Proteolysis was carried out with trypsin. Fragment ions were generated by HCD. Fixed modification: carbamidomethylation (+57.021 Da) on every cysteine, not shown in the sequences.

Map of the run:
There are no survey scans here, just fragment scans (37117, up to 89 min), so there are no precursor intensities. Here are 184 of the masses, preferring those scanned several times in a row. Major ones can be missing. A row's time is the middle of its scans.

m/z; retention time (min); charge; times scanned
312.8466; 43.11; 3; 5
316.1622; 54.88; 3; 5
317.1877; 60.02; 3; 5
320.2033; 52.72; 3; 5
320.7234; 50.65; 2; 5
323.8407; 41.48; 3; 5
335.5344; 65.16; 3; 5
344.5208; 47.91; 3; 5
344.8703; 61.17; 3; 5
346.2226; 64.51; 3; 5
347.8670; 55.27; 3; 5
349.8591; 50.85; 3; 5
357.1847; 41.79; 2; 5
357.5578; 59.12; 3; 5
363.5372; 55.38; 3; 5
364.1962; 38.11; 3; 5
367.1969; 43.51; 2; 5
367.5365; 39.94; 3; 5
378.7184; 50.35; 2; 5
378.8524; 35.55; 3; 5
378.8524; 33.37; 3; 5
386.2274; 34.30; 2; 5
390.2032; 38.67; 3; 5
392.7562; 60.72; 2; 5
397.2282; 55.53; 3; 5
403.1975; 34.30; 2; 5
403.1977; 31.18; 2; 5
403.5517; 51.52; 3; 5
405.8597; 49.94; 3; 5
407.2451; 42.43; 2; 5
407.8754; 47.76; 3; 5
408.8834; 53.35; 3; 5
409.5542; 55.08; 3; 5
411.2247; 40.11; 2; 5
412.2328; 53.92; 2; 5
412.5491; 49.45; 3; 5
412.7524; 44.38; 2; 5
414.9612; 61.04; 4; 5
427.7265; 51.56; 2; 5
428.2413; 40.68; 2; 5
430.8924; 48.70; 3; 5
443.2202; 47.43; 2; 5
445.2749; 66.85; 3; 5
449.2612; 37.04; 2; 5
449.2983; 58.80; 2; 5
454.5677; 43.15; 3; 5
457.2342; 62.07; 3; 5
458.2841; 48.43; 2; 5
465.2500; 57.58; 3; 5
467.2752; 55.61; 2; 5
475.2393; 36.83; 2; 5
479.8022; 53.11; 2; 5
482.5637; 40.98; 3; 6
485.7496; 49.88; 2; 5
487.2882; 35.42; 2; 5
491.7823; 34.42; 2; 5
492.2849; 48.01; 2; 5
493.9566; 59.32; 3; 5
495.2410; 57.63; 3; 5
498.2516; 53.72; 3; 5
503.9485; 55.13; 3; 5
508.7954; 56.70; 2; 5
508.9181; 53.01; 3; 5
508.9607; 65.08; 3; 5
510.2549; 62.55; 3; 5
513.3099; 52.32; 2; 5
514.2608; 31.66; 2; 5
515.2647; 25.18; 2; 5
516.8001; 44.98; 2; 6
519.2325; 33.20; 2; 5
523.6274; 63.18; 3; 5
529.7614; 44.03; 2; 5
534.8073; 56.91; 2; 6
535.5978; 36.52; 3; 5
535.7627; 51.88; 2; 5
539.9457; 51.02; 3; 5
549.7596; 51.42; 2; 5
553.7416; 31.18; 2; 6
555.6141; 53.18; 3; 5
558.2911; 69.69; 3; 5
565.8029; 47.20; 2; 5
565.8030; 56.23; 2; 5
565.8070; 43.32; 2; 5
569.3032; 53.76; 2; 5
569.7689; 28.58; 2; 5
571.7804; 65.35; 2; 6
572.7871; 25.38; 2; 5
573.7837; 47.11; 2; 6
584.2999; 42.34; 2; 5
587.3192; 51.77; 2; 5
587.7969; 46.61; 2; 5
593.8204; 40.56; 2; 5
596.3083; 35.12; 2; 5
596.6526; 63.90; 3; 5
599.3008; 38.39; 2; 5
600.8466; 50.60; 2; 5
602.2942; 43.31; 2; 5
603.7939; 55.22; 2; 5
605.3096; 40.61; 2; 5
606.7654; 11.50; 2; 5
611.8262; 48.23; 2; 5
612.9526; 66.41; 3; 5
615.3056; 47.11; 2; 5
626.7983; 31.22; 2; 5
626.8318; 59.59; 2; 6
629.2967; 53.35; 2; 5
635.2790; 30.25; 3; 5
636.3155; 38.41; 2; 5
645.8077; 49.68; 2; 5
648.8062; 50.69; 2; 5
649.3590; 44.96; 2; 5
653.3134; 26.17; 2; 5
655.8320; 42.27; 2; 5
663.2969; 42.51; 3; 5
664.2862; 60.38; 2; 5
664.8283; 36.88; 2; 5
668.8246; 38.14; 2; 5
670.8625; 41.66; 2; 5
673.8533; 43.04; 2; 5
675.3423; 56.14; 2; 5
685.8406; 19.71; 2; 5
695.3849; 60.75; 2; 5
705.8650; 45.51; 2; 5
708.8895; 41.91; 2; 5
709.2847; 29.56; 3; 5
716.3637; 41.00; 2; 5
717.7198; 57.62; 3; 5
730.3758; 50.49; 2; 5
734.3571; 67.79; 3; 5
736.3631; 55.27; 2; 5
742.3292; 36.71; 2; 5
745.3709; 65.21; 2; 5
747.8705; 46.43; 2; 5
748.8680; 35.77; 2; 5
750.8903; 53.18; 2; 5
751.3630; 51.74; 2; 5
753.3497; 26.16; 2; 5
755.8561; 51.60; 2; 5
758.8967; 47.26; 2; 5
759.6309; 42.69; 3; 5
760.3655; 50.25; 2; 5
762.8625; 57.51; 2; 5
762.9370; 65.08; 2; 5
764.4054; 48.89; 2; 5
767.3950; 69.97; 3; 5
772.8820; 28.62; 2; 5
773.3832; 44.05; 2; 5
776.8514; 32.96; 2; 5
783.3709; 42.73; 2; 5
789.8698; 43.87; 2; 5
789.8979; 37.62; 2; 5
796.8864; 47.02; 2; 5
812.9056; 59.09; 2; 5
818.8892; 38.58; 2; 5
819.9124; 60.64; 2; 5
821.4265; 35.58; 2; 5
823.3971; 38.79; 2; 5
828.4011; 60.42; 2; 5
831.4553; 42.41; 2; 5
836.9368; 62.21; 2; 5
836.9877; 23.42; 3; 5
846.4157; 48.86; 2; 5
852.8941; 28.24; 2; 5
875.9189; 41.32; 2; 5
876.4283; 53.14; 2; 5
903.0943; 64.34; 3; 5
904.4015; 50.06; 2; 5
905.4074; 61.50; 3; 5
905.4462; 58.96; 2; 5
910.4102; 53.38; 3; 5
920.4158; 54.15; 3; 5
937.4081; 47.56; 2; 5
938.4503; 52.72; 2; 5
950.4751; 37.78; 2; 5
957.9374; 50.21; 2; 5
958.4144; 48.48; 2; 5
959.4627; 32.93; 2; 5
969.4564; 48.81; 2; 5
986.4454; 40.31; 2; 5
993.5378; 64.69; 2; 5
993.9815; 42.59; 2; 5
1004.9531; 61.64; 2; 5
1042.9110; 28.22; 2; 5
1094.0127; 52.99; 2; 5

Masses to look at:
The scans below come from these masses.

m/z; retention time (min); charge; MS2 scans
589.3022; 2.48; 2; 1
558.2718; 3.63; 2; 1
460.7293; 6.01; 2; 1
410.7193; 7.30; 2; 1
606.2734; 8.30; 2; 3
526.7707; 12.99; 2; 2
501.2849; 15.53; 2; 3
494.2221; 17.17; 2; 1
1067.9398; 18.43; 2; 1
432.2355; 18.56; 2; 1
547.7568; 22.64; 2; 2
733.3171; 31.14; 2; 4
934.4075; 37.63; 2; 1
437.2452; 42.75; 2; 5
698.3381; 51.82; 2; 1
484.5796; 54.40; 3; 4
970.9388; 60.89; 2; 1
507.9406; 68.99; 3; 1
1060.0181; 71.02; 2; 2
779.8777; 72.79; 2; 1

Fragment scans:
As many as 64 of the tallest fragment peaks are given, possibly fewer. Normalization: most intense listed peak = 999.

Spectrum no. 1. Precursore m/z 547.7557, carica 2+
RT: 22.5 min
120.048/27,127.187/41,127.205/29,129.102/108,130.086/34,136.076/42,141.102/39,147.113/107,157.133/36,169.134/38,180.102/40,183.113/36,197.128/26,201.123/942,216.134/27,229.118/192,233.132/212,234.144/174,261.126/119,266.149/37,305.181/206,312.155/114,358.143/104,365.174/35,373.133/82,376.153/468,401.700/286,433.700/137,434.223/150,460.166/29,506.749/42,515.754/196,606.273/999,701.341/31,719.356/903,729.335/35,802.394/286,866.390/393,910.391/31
Peptide call: DLM(+15.99)IGDEASK (0.99)
Fragment assignments:
147.113: y1+
234.144: y2+
305.181: y3+
434.223: y4+
606.273: y6+
719.356: y7+
866.390: y8+
433.700: y8++
229.118: b2+
376.153: b3+
129.102: y1-H2O+
130.086: y1-NH3+
216.134: y2-H2O+
701.341: y7-H2O+
802.394: y8-CH4SO+
401.700: y8-CH4SO++
312.155: b3-CH4SO+
358.143: b3-H2O+
201.123: a2+
515.754: prec-CH4SO++
233.132: int. LM(+15.99)-CO
261.126: int. LM(+15.99)
373.133: int. GDEA

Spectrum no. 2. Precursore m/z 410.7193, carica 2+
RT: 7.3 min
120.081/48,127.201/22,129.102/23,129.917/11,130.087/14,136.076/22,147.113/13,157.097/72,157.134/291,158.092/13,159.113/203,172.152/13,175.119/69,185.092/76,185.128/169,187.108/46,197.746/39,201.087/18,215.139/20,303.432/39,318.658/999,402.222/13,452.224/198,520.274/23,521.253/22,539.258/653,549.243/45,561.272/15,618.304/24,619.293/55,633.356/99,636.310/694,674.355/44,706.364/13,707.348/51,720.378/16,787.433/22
Peptide call: LAPSYNR (0.99)
Fragment assignments:
175.119: y1+
452.224: y3+
539.258: y4+
636.310: y5+
318.658: y5++
707.348: y6+
185.128: b2+
158.092: y1-NH3+
618.304: y5-H2O+
157.134: a2+
157.097: int. PS-CO
185.092: int. PS
136.076: imm(Y)

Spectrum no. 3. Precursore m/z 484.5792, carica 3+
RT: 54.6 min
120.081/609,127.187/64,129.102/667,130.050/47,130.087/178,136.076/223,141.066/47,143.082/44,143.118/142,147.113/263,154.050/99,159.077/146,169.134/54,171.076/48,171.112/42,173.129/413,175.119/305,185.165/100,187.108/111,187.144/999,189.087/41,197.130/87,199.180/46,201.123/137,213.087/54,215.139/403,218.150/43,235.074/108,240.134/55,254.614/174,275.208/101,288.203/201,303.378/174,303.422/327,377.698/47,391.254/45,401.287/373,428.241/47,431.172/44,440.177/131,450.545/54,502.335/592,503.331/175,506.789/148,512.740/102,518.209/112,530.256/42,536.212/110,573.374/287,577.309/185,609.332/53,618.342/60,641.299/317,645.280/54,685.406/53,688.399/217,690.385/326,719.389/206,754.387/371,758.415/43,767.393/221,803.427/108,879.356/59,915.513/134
Peptide call: SM(+15.99)KGAGTDDATLIR (0.99)
Fragment assignments:
175.119: y1+
288.203: y2+
401.287: y3+
502.335: y4+
573.374: y5+
688.399: y6+
803.427: y7+
609.332: y12++
235.074: b2+
879.356: b9+
440.177: b9++
171.076: b2-CH4SO+
431.172: b9-H2O++

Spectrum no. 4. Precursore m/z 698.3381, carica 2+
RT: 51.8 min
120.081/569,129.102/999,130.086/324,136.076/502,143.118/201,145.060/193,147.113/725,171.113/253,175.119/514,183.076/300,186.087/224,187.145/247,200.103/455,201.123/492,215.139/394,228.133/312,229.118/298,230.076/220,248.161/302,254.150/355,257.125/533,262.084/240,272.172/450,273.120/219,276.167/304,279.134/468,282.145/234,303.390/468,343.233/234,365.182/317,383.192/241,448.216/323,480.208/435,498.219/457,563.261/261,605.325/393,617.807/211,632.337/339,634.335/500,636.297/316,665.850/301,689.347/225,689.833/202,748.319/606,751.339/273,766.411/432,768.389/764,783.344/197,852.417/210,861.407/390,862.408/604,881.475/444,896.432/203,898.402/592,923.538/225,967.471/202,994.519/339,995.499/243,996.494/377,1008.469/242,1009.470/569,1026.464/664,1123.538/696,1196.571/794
Peptide call: SGQEDIFKETNK (0.90)
Fragment assignments:
147.113: y1+
766.411: y6+
994.519: y8+
145.060: b2+
273.120: b3+
129.102: y1-H2O+
130.086: y1-NH3+
617.807: y10-NH3++
689.833: prec-NH3++
120.081: imm(F)

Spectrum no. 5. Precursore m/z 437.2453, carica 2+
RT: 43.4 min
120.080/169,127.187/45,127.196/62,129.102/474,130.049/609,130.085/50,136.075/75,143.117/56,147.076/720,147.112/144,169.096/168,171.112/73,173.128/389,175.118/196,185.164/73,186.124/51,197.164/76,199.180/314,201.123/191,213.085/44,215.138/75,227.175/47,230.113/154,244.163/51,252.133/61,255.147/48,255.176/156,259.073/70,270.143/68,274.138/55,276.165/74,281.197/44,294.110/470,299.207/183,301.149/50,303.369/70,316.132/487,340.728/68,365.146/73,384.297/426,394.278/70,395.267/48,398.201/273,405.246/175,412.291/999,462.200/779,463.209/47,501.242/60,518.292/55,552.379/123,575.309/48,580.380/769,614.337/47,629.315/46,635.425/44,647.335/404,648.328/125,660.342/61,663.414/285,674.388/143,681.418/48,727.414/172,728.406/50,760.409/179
Peptide call: KGLIPAM(+15.99)Q (0.99)
Fragment assignments:
147.076: y1+
294.110: y2+
365.146: y3+
462.200: y4+
186.124: b2+
299.207: b3+
412.291: b4+
255.176: b5++
580.380: b6+
727.414: b7+
130.049: y1-NH3+
230.113: y2-CH4SO+
301.149: y3-CH4SO+
398.201: y4-CH4SO+
169.096: b2-NH3+
281.197: b3-H2O+
394.278: b4-H2O+
395.267: b4-NH3+
663.414: b7-CH4SO+
384.297: a4+
405.246: prec-CH4SO++
143.117: int. GL-CO
171.112: int. GL
199.180: int. LI-CO
227.175: int. LI
316.132: int. PAM(+15.99)

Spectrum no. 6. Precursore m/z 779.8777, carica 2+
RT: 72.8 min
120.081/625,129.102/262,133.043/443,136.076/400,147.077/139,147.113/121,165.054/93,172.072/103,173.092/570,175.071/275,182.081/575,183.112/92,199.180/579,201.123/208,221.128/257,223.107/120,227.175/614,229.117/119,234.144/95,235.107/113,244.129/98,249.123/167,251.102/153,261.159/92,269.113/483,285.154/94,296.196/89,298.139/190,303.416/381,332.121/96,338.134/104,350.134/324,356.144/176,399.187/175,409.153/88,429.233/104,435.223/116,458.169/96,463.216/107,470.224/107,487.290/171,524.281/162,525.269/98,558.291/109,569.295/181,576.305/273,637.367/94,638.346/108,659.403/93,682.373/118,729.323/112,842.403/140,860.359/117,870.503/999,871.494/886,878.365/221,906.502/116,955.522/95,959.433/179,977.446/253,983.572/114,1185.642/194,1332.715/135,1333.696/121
Peptide call: TFCPAETAVLLSSY (0.99)
Fragment assignments:
182.081: y1+
269.113: y2+
356.144: y3+
249.123: b2+
409.153: b3+
878.365: b8+
977.446: b9+
251.102: y2-H2O+
338.134: y3-H2O+
860.359: b8-H2O+
959.433: b9-H2O+
221.128: a2+
298.139: int. PAE
399.187: int. PAET
458.169: int. CPAE
470.224: int. PAETA
569.295: int. PAETAV
120.081: imm(F)
133.043: imm(C(cam))
136.076: imm(Y)

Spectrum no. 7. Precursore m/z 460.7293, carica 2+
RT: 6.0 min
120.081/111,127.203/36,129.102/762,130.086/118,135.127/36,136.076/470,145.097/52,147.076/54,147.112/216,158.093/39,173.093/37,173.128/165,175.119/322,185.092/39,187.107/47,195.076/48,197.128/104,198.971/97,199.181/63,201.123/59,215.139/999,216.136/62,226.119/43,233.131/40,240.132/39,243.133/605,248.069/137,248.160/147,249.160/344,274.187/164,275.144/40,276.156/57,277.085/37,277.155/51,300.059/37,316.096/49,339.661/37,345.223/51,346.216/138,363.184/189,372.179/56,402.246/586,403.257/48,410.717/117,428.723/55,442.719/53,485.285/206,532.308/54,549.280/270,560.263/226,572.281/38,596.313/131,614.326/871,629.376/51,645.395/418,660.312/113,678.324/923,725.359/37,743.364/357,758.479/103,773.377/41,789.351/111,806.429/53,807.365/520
Peptide call: LEEM(+15.99)GAVR (0.99)
Fragment assignments:
175.119: y1+
274.187: y2+
345.223: y3+
402.246: y4+
549.280: y5+
275.144: y5++
678.324: y6+
339.661: y6++
807.365: y7+
243.133: b2+
372.179: b3+
158.093: y1-NH3+
485.285: y5-CH4SO+
614.326: y6-CH4SO+
660.312: y6-H2O+
743.364: y7-CH4SO+
789.351: y7-H2O+
215.139: a2+
277.085: int. EM(+15.99)

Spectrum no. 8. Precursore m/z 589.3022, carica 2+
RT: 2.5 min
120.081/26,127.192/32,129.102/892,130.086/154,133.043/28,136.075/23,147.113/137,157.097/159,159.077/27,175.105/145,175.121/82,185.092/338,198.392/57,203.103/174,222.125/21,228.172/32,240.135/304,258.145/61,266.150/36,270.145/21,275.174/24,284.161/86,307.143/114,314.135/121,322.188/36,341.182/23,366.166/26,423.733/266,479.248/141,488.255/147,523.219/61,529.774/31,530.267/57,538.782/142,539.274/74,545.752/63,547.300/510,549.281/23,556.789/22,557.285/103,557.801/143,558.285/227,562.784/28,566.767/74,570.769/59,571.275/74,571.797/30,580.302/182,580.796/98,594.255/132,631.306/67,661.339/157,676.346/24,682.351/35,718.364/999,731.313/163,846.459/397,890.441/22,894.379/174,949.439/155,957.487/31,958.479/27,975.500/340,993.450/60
Peptide call: TTEKGNPQFR (0.99)
Fragment assignments:
175.121: y1+
322.188: y2+
547.300: y4+
661.339: y5+
718.364: y6+
846.459: y7+
423.733: y7++
975.500: y8+
488.255: y8++
538.782: y9++
203.103: b2+
631.306: b6+
957.487: y8-H2O+
958.479: y8-NH3+
479.248: y8-H2O++
529.774: y9-H2O++
185.092: b2-H2O+
314.135: b3-H2O+
175.105: a2+
580.302: prec-H2O++
240.135: int. EK-H2O
258.145: int. EK
120.081: imm(F)

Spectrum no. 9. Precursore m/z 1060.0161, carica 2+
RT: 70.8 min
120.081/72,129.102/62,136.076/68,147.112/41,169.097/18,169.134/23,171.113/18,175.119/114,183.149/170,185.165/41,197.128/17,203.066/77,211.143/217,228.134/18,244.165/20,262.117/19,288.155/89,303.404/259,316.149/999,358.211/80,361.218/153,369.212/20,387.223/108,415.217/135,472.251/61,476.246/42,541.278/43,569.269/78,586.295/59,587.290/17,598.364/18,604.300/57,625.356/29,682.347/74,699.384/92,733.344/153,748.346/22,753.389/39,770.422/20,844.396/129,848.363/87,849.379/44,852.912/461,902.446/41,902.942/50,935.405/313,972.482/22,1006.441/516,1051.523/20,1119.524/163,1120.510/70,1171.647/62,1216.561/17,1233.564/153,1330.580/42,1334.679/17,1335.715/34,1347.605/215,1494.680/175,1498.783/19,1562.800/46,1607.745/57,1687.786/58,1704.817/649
Peptide call: SDLVPLFNNLASDEQDSVR (0.99)
Fragment assignments:
175.119: y1+
361.218: y3+
476.246: y4+
604.300: y5+
733.344: y6+
848.363: y7+
935.405: y8+
1006.441: y9+
1119.524: y10+
1233.564: y11+
1347.605: y12+
1494.680: y13+
1607.745: y14+
1704.817: y15+
852.912: y15++
902.446: y16++
203.066: b2+
316.149: b3+
415.217: b4+
625.356: b6+
586.295: y5-H2O+
1330.580: y12-NH3+
1687.786: y15-NH3+
844.396: y15-NH3++
288.155: a3+
387.223: a4+
169.134: int. VP-CO
183.149: int. PL-CO
197.128: int. VP
211.143: int. PL
228.134: int. NL
262.117: int. FN
358.211: int. PLF
472.251: int. PLFN
699.384: int. PLFNNL
120.081: imm(F)
902.942: y16++ isotope

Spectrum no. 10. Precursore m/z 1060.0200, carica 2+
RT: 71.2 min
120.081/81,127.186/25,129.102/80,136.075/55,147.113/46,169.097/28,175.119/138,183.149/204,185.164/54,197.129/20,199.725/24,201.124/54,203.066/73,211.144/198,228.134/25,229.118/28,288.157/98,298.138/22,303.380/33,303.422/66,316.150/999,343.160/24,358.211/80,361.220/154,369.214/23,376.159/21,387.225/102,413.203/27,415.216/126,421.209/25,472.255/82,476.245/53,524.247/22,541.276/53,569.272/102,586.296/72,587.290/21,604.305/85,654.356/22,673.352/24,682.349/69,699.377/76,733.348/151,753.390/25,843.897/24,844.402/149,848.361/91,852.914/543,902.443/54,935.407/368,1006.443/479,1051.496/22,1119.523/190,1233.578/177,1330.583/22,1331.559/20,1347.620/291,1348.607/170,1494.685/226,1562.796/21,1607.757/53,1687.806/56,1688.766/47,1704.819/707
Same precursor as scan 9 and at about the same time. The peaks in common include scan 9's y10+, y11+, y12+, y13+, y14+, y15+, y15++ and y16++.
Peptide call: SDLVPLFNNLASDEQDSVR (0.99)
Fragment assignments:
175.119: y1+
361.220: y3+
476.245: y4+
604.305: y5+
733.348: y6+
935.407: y8+
1006.443: y9+
1119.523: y10+
1233.578: y11+
1347.620: y12+
1494.685: y13+
1607.757: y14+
1704.819: y15+
852.914: y15++
902.443: y16++
203.066: b2+
316.150: b3+
415.216: b4+
586.296: y5-H2O+
1330.583: y12-NH3+
1687.806: y15-NH3+
843.897: y15-H2O++
844.402: y15-NH3++
298.138: b3-H2O+
288.157: a3+
387.225: a4+
1051.496: prec-NH3++
183.149: int. PL-CO
197.129: int. VP
201.124: int. DL-CO
211.144: int. PL
228.134: int. NL
229.118: int. DL
358.211: int. PLF
376.159: int. FNN
472.255: int. PLFN
699.377: int. PLFNNL
120.081: imm(F)

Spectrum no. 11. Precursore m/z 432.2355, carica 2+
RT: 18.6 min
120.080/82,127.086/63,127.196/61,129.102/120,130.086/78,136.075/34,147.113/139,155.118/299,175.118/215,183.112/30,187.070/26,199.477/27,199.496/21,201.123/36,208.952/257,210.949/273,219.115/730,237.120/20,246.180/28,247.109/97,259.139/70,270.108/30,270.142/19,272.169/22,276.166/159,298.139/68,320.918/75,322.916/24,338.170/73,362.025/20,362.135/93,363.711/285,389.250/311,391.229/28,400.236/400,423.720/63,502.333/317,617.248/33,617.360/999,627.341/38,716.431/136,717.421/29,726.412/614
Peptide call: M(+15.99)VDLLTR (0.65) / M(+15.99)VDIITR (0.30)
These differ only by I and L, which have the same mass.
Fragment assignments (best match):
175.118: y1+
276.166: y2+
389.250: y3+
502.333: y4+
617.360: y5+
716.431: y6+
247.109: b2+
362.135: b3+
259.139: y2-NH3+
183.112: b2-CH4SO+
298.139: b3-CH4SO+
219.115: a2+
400.236: prec-CH4SO++
423.720: prec-NH3++

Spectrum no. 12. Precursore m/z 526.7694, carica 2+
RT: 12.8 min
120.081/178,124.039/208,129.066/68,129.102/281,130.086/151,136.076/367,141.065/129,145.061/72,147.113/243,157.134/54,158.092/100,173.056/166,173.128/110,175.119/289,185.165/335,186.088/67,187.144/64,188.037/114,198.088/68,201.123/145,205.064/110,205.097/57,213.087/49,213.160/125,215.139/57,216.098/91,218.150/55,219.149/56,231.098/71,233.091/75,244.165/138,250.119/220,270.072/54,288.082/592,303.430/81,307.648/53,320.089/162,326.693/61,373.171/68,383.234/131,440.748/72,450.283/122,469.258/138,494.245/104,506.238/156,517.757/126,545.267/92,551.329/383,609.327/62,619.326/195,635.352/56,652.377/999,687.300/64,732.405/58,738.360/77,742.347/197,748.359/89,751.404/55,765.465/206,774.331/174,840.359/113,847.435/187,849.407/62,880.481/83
Peptide call: DGDITTFKR (0.90)
Fragment assignments:
175.119: y1+
450.283: y3+
551.329: y4+
652.377: y5+
326.693: y5++
765.465: y6+
383.234: y6++
880.481: y7+
440.748: y7++
469.258: y8++
173.056: b2+
288.082: b3+
158.092: y1-NH3+
635.352: y5-NH3+
270.072: b3-H2O+
145.061: a2+
187.144: int. IT-CO
215.139: int. IT
120.081: imm(F)

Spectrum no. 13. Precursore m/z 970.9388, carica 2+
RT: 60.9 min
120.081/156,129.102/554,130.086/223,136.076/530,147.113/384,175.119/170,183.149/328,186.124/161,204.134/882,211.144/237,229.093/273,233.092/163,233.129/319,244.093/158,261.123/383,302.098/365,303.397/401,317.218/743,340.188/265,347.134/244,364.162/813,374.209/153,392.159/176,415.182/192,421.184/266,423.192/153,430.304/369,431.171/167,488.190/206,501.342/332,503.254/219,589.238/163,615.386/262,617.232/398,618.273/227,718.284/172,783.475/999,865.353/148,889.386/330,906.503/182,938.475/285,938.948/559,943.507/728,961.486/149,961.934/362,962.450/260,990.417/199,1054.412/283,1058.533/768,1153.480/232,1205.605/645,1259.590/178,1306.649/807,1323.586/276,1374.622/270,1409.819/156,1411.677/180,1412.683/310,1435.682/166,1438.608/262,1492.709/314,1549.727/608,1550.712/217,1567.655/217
Peptide call: GGGGYGGETFDCPANALLGK (0.90)
Fragment assignments:
147.113: y1+
204.134: y2+
317.218: y3+
430.304: y4+
501.342: y5+
615.386: y6+
783.475: y8+
943.507: y9+
1058.533: y10+
1205.605: y11+
1306.649: y12+
1435.682: y13+
1492.709: y14+
1549.727: y15+
229.093: b4+
392.159: b5+
129.102: y1-H2O+
130.086: y1-NH3+
186.124: y2-H2O+
431.171: b6-H2O+
488.190: b7-H2O+
617.232: b8-H2O+
718.284: b9-H2O+
865.353: b10-H2O+
364.162: a5+
961.934: prec-H2O++
244.093: int. GGE
120.081: imm(F)
136.076: imm(Y)

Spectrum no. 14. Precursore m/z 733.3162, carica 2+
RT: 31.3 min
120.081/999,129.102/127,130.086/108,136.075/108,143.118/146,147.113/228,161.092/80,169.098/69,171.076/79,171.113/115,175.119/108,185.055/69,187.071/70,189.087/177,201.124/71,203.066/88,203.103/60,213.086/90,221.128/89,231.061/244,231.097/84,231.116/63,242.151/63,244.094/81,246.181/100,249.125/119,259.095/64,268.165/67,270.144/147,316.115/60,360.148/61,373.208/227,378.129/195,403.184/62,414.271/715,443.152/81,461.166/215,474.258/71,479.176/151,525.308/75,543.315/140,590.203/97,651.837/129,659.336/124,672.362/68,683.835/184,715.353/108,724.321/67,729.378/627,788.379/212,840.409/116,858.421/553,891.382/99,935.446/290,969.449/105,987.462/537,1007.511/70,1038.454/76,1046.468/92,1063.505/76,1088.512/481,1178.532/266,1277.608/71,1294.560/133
Peptide call: DDFTEEGEEPAVK (0.99)
Fragment assignments:
147.113: y1+
246.181: y2+
414.271: y4+
543.315: y5+
672.362: y6+
729.378: y7+
858.421: y8+
987.462: y9+
1088.512: y10+
231.061: b2+
378.129: b3+
479.176: b4+
129.102: y1-H2O+
130.086: y1-NH3+
525.308: y5-H2O+
840.409: y8-H2O+
969.449: y9-H2O+
461.166: b4-H2O+
590.203: b5-H2O+
203.066: a2+
724.321: prec-H2O++
143.118: int. AV-CO
169.098: int. PA
171.113: int. AV
187.071: int. EG
203.103: int. TE-CO
213.086: int. TE-H2O
221.128: int. FT-CO
231.097: int. TE
249.125: int. FT
259.095: int. EE
268.165: int. PAV
316.115: int. EEG
120.081: imm(F)

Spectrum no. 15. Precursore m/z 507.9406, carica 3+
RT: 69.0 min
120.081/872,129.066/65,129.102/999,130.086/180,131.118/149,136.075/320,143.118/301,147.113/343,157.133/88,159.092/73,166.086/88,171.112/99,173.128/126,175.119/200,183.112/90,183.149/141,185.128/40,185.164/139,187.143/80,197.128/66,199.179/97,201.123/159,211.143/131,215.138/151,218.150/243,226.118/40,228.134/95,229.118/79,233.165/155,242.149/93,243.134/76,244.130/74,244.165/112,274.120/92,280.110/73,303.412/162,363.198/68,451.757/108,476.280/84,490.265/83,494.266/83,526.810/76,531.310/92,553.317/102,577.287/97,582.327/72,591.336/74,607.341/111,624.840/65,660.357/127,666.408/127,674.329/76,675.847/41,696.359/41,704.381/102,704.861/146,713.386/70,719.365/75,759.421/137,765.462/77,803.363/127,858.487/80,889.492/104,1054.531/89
Peptide call: ICFDKVVEVVDAK (0.99)
Fragment assignments:
147.113: y1+
218.150: y2+
531.310: y5+
660.357: y6+
759.421: y7+
858.487: y8+
624.840: y11++
704.861: y12++
274.120: b2+
129.102: y1-H2O+
130.086: y1-NH3+
201.123: y2-NH3+
696.359: y12-NH3++
490.265: int. FDKV
120.081: imm(F)

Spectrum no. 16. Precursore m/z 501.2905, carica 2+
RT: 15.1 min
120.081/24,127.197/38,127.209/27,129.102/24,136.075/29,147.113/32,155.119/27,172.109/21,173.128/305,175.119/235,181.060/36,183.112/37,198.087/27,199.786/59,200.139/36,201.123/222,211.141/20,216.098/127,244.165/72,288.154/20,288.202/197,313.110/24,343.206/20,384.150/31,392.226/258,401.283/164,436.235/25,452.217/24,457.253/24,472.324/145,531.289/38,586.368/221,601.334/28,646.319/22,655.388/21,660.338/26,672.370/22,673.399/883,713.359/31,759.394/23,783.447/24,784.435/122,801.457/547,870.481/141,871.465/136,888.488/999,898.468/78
Peptide call: ISQSNAILR (0.99)
Fragment assignments:
175.119: y1+
288.202: y2+
401.283: y3+
472.324: y4+
586.368: y5+
673.399: y6+
801.457: y7+
888.488: y8+
201.123: b2+
655.388: y6-H2O+
783.447: y7-H2O+
784.435: y7-NH3+
392.226: y7-H2O++
870.481: y8-H2O+
871.465: y8-NH3+
436.235: y8-NH3++
183.112: b2-H2O+
173.128: a2+
198.087: int. SQ-H2O
216.098: int. SQ

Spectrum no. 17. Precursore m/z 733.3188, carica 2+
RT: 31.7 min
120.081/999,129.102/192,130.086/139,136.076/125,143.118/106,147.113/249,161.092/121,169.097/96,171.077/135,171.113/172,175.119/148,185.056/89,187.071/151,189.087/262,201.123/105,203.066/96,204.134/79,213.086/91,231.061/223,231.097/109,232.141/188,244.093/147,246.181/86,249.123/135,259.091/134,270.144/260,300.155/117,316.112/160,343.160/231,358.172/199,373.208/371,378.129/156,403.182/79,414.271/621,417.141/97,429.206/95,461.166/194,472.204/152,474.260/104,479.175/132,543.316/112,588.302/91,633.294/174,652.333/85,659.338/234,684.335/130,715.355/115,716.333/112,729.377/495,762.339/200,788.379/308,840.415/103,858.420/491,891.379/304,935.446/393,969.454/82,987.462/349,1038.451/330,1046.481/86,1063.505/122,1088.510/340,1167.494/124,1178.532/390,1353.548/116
Same precursor as scan 14 and at about the same time. The peaks in common include that scan's y1+, y2+, y4+, y5+, y7+, y8+, y9+ and y10+.
Peptide call: DDFTEEGEEPAVK (0.99)
Fragment assignments:
147.113: y1+
246.181: y2+
414.271: y4+
543.316: y5+
729.377: y7+
858.420: y8+
987.462: y9+
1088.510: y10+
231.061: b2+
378.129: b3+
479.175: b4+
129.102: y1-H2O+
130.086: y1-NH3+
840.415: y8-H2O+
969.454: y9-H2O+
461.166: b4-H2O+
203.066: a2+
316.112: int. EEG
120.081: imm(F)

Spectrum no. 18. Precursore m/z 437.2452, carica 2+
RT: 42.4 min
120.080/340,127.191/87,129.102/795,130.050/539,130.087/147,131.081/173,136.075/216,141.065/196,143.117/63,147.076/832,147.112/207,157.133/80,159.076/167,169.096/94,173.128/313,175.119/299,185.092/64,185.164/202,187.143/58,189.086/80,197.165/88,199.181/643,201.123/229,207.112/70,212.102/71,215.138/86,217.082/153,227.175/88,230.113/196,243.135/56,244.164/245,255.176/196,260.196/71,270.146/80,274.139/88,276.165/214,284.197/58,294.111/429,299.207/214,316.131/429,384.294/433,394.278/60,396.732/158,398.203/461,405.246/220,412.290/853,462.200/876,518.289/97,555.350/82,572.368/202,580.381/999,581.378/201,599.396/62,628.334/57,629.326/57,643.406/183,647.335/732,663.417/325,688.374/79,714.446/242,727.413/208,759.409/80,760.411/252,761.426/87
Same precursor as scan 5. Recurring here: scan 5's b3+, b4+, b5++, b6+, b7+, y1+, y2+ and y4+.
Peptide call: KGLIPAM(+15.99)Q (0.99)
Fragment assignments:
147.076: y1+
294.111: y2+
462.200: y4+
688.374: y6+
299.207: b3+
412.290: b4+
255.176: b5++
580.381: b6+
727.413: b7+
130.050: y1-NH3+
230.113: y2-CH4SO+
398.203: y4-CH4SO+
169.096: b2-NH3+
394.278: b4-H2O+
663.417: b7-CH4SO+
384.294: a4+
405.246: prec-CH4SO++
284.197: int. GLI
316.131: int. PAM(+15.99)

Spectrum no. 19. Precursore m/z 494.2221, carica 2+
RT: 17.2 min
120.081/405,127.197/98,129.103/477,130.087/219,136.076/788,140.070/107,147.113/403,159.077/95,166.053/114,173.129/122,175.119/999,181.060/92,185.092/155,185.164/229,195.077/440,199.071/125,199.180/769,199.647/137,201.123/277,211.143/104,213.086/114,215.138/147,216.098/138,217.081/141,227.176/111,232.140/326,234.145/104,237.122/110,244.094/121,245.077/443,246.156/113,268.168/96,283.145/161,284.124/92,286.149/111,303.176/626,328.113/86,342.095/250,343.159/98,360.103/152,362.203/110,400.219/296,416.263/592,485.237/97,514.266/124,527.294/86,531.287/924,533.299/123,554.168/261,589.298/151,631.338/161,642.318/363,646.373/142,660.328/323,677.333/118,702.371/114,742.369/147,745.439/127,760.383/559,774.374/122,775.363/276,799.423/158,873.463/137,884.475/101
Peptide call: (-17.03)-QTDEDLQR (0.99)
Fragment assignments:
175.119: y1+
303.176: y2+
416.263: y3+
531.287: y4+
660.328: y5+
775.363: y6+
213.086: b2+
328.113: b3+
286.149: y2-NH3+
514.266: y4-NH3+
642.318: y5-H2O+
195.077: b2-H2O+
554.168: b5-H2O+
185.092: a2+
342.095: int. DED-H2O
360.103: int. DED

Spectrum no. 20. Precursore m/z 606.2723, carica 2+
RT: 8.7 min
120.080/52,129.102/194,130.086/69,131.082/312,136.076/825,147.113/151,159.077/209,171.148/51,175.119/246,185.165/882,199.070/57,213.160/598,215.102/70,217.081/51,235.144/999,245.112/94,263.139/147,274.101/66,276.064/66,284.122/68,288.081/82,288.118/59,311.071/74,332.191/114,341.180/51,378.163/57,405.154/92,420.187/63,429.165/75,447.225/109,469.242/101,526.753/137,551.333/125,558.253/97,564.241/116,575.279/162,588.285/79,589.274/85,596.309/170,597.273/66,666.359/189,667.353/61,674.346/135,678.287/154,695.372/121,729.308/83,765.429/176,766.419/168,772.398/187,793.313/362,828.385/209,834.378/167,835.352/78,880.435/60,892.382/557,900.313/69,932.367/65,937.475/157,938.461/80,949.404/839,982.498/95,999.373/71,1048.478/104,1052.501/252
Peptide call: YVDCVQDNAK (0.99)
Fragment assignments:
147.113: y1+
332.191: y3+
447.225: y4+
575.279: y5+
674.346: y6+
834.378: y7+
949.404: y8+
1048.478: y9+
263.139: b2+
378.163: b3+
129.102: y1-H2O+
130.086: y1-NH3+
558.253: y5-NH3+
235.144: a2+
136.076: imm(Y)

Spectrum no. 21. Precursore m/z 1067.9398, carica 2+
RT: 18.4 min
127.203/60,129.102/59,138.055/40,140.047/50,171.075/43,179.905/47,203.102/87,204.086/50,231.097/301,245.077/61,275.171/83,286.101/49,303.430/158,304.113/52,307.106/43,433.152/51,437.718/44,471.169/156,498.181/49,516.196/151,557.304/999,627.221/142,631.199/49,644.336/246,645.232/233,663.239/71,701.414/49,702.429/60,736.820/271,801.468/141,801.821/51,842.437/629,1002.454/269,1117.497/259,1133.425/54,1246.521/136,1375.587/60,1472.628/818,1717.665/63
Peptide call: TETSDEPEEDCPTSPGQGAK (0.99)
Fragment assignments:
275.171: y3+
557.304: y6+
644.336: y7+
842.437: y9+
1002.454: y10+
1117.497: y11+
1246.521: y12+
1375.587: y13+
1472.628: y14+
736.820: y14++
231.097: b2+
663.239: b6+
1133.425: b10+
129.102: y1-H2O+
516.196: b5-H2O+
645.232: b6-H2O+
203.102: a2+
245.077: int. DE
286.101: int. TSD-H2O
304.113: int. TSD
471.169: int. DEPE
631.199: int. PEEDC

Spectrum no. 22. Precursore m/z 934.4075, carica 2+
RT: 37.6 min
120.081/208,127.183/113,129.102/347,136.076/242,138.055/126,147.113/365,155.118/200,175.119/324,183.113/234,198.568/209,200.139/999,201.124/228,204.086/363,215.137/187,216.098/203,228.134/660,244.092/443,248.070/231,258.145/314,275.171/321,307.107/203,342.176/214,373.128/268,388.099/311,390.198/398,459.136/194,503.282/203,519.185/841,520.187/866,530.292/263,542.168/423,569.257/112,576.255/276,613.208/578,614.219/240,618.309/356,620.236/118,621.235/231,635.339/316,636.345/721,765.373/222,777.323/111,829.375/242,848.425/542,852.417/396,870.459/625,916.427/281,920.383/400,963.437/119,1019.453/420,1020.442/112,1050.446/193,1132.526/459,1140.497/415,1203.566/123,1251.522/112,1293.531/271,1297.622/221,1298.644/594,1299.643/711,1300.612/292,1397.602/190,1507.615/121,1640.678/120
Peptide call: NINEEQCQSFDIDQK (0.99)
Fragment assignments:
147.113: y1+
275.171: y2+
390.198: y3+
503.282: y4+
618.309: y5+
765.373: y6+
852.417: y7+
1140.497: y9+
1397.602: y11+
1640.678: y13+
228.134: b2+
342.176: b3+
129.102: y1-H2O+
258.145: y2-NH3+
963.437: y8-NH3+
1251.522: y10-NH3+
200.139: a2+
120.081: imm(F)

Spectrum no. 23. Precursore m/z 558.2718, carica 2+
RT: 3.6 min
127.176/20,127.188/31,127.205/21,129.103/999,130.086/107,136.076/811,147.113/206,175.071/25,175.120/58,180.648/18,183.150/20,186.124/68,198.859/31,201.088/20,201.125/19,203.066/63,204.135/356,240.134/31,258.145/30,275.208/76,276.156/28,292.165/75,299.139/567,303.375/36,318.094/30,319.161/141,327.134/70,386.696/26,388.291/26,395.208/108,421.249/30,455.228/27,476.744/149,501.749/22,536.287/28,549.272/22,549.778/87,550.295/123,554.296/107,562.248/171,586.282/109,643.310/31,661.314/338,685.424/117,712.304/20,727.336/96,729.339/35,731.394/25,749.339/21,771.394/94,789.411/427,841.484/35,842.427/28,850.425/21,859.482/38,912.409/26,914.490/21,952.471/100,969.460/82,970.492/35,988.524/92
Peptide call: YYKVNEN(+0.98)GK (0.99)
Fragment assignments:
147.113: y1+
204.135: y2+
319.161: y3+
562.248: y5+
661.314: y6+
789.411: y7+
395.208: y7++
952.471: y8+
476.744: y8++
327.134: b2+
455.228: b3+
554.296: b4+
912.409: b7+
129.103: y1-H2O+
130.086: y1-NH3+
186.124: y2-H2O+
643.310: y6-H2O+
771.394: y7-H2O+
386.696: y7-NH3++
536.287: b4-H2O+
299.139: a2+
292.165: int. YK
136.076: imm(Y)

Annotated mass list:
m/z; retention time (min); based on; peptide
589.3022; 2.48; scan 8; TTEKGNPQFR
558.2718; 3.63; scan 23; YYKVNEN(+0.98)GK
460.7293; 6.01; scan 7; LEEM(+15.99)GAVR
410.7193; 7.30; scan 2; LAPSYNR
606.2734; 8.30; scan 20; YVDCVQDNAK
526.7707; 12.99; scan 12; DGDITTFKR
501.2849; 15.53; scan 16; ISQSNAILR
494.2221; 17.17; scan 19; (-17.03)-QTDEDLQR
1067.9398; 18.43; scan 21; TETSDEPEEDCPTSPGQGAK
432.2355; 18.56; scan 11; M(+15.99)VDLLTR (I or L uncertain)
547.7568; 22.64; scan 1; DLM(+15.99)IGDEASK
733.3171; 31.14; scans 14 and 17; DDFTEEGEEPAVK
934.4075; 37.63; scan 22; NINEEQCQSFDIDQK
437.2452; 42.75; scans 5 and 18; KGLIPAM(+15.99)Q
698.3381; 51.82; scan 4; SGQEDIFKETNK
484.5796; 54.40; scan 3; SM(+15.99)KGAGTDDATLIR
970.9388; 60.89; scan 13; GGGGYGGETFDCPANALLGK
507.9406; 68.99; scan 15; ICFDKVVEVVDAK
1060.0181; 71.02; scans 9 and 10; SDLVPLFNNLASDEQDSVR
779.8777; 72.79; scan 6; TFCPAETAVLLSSY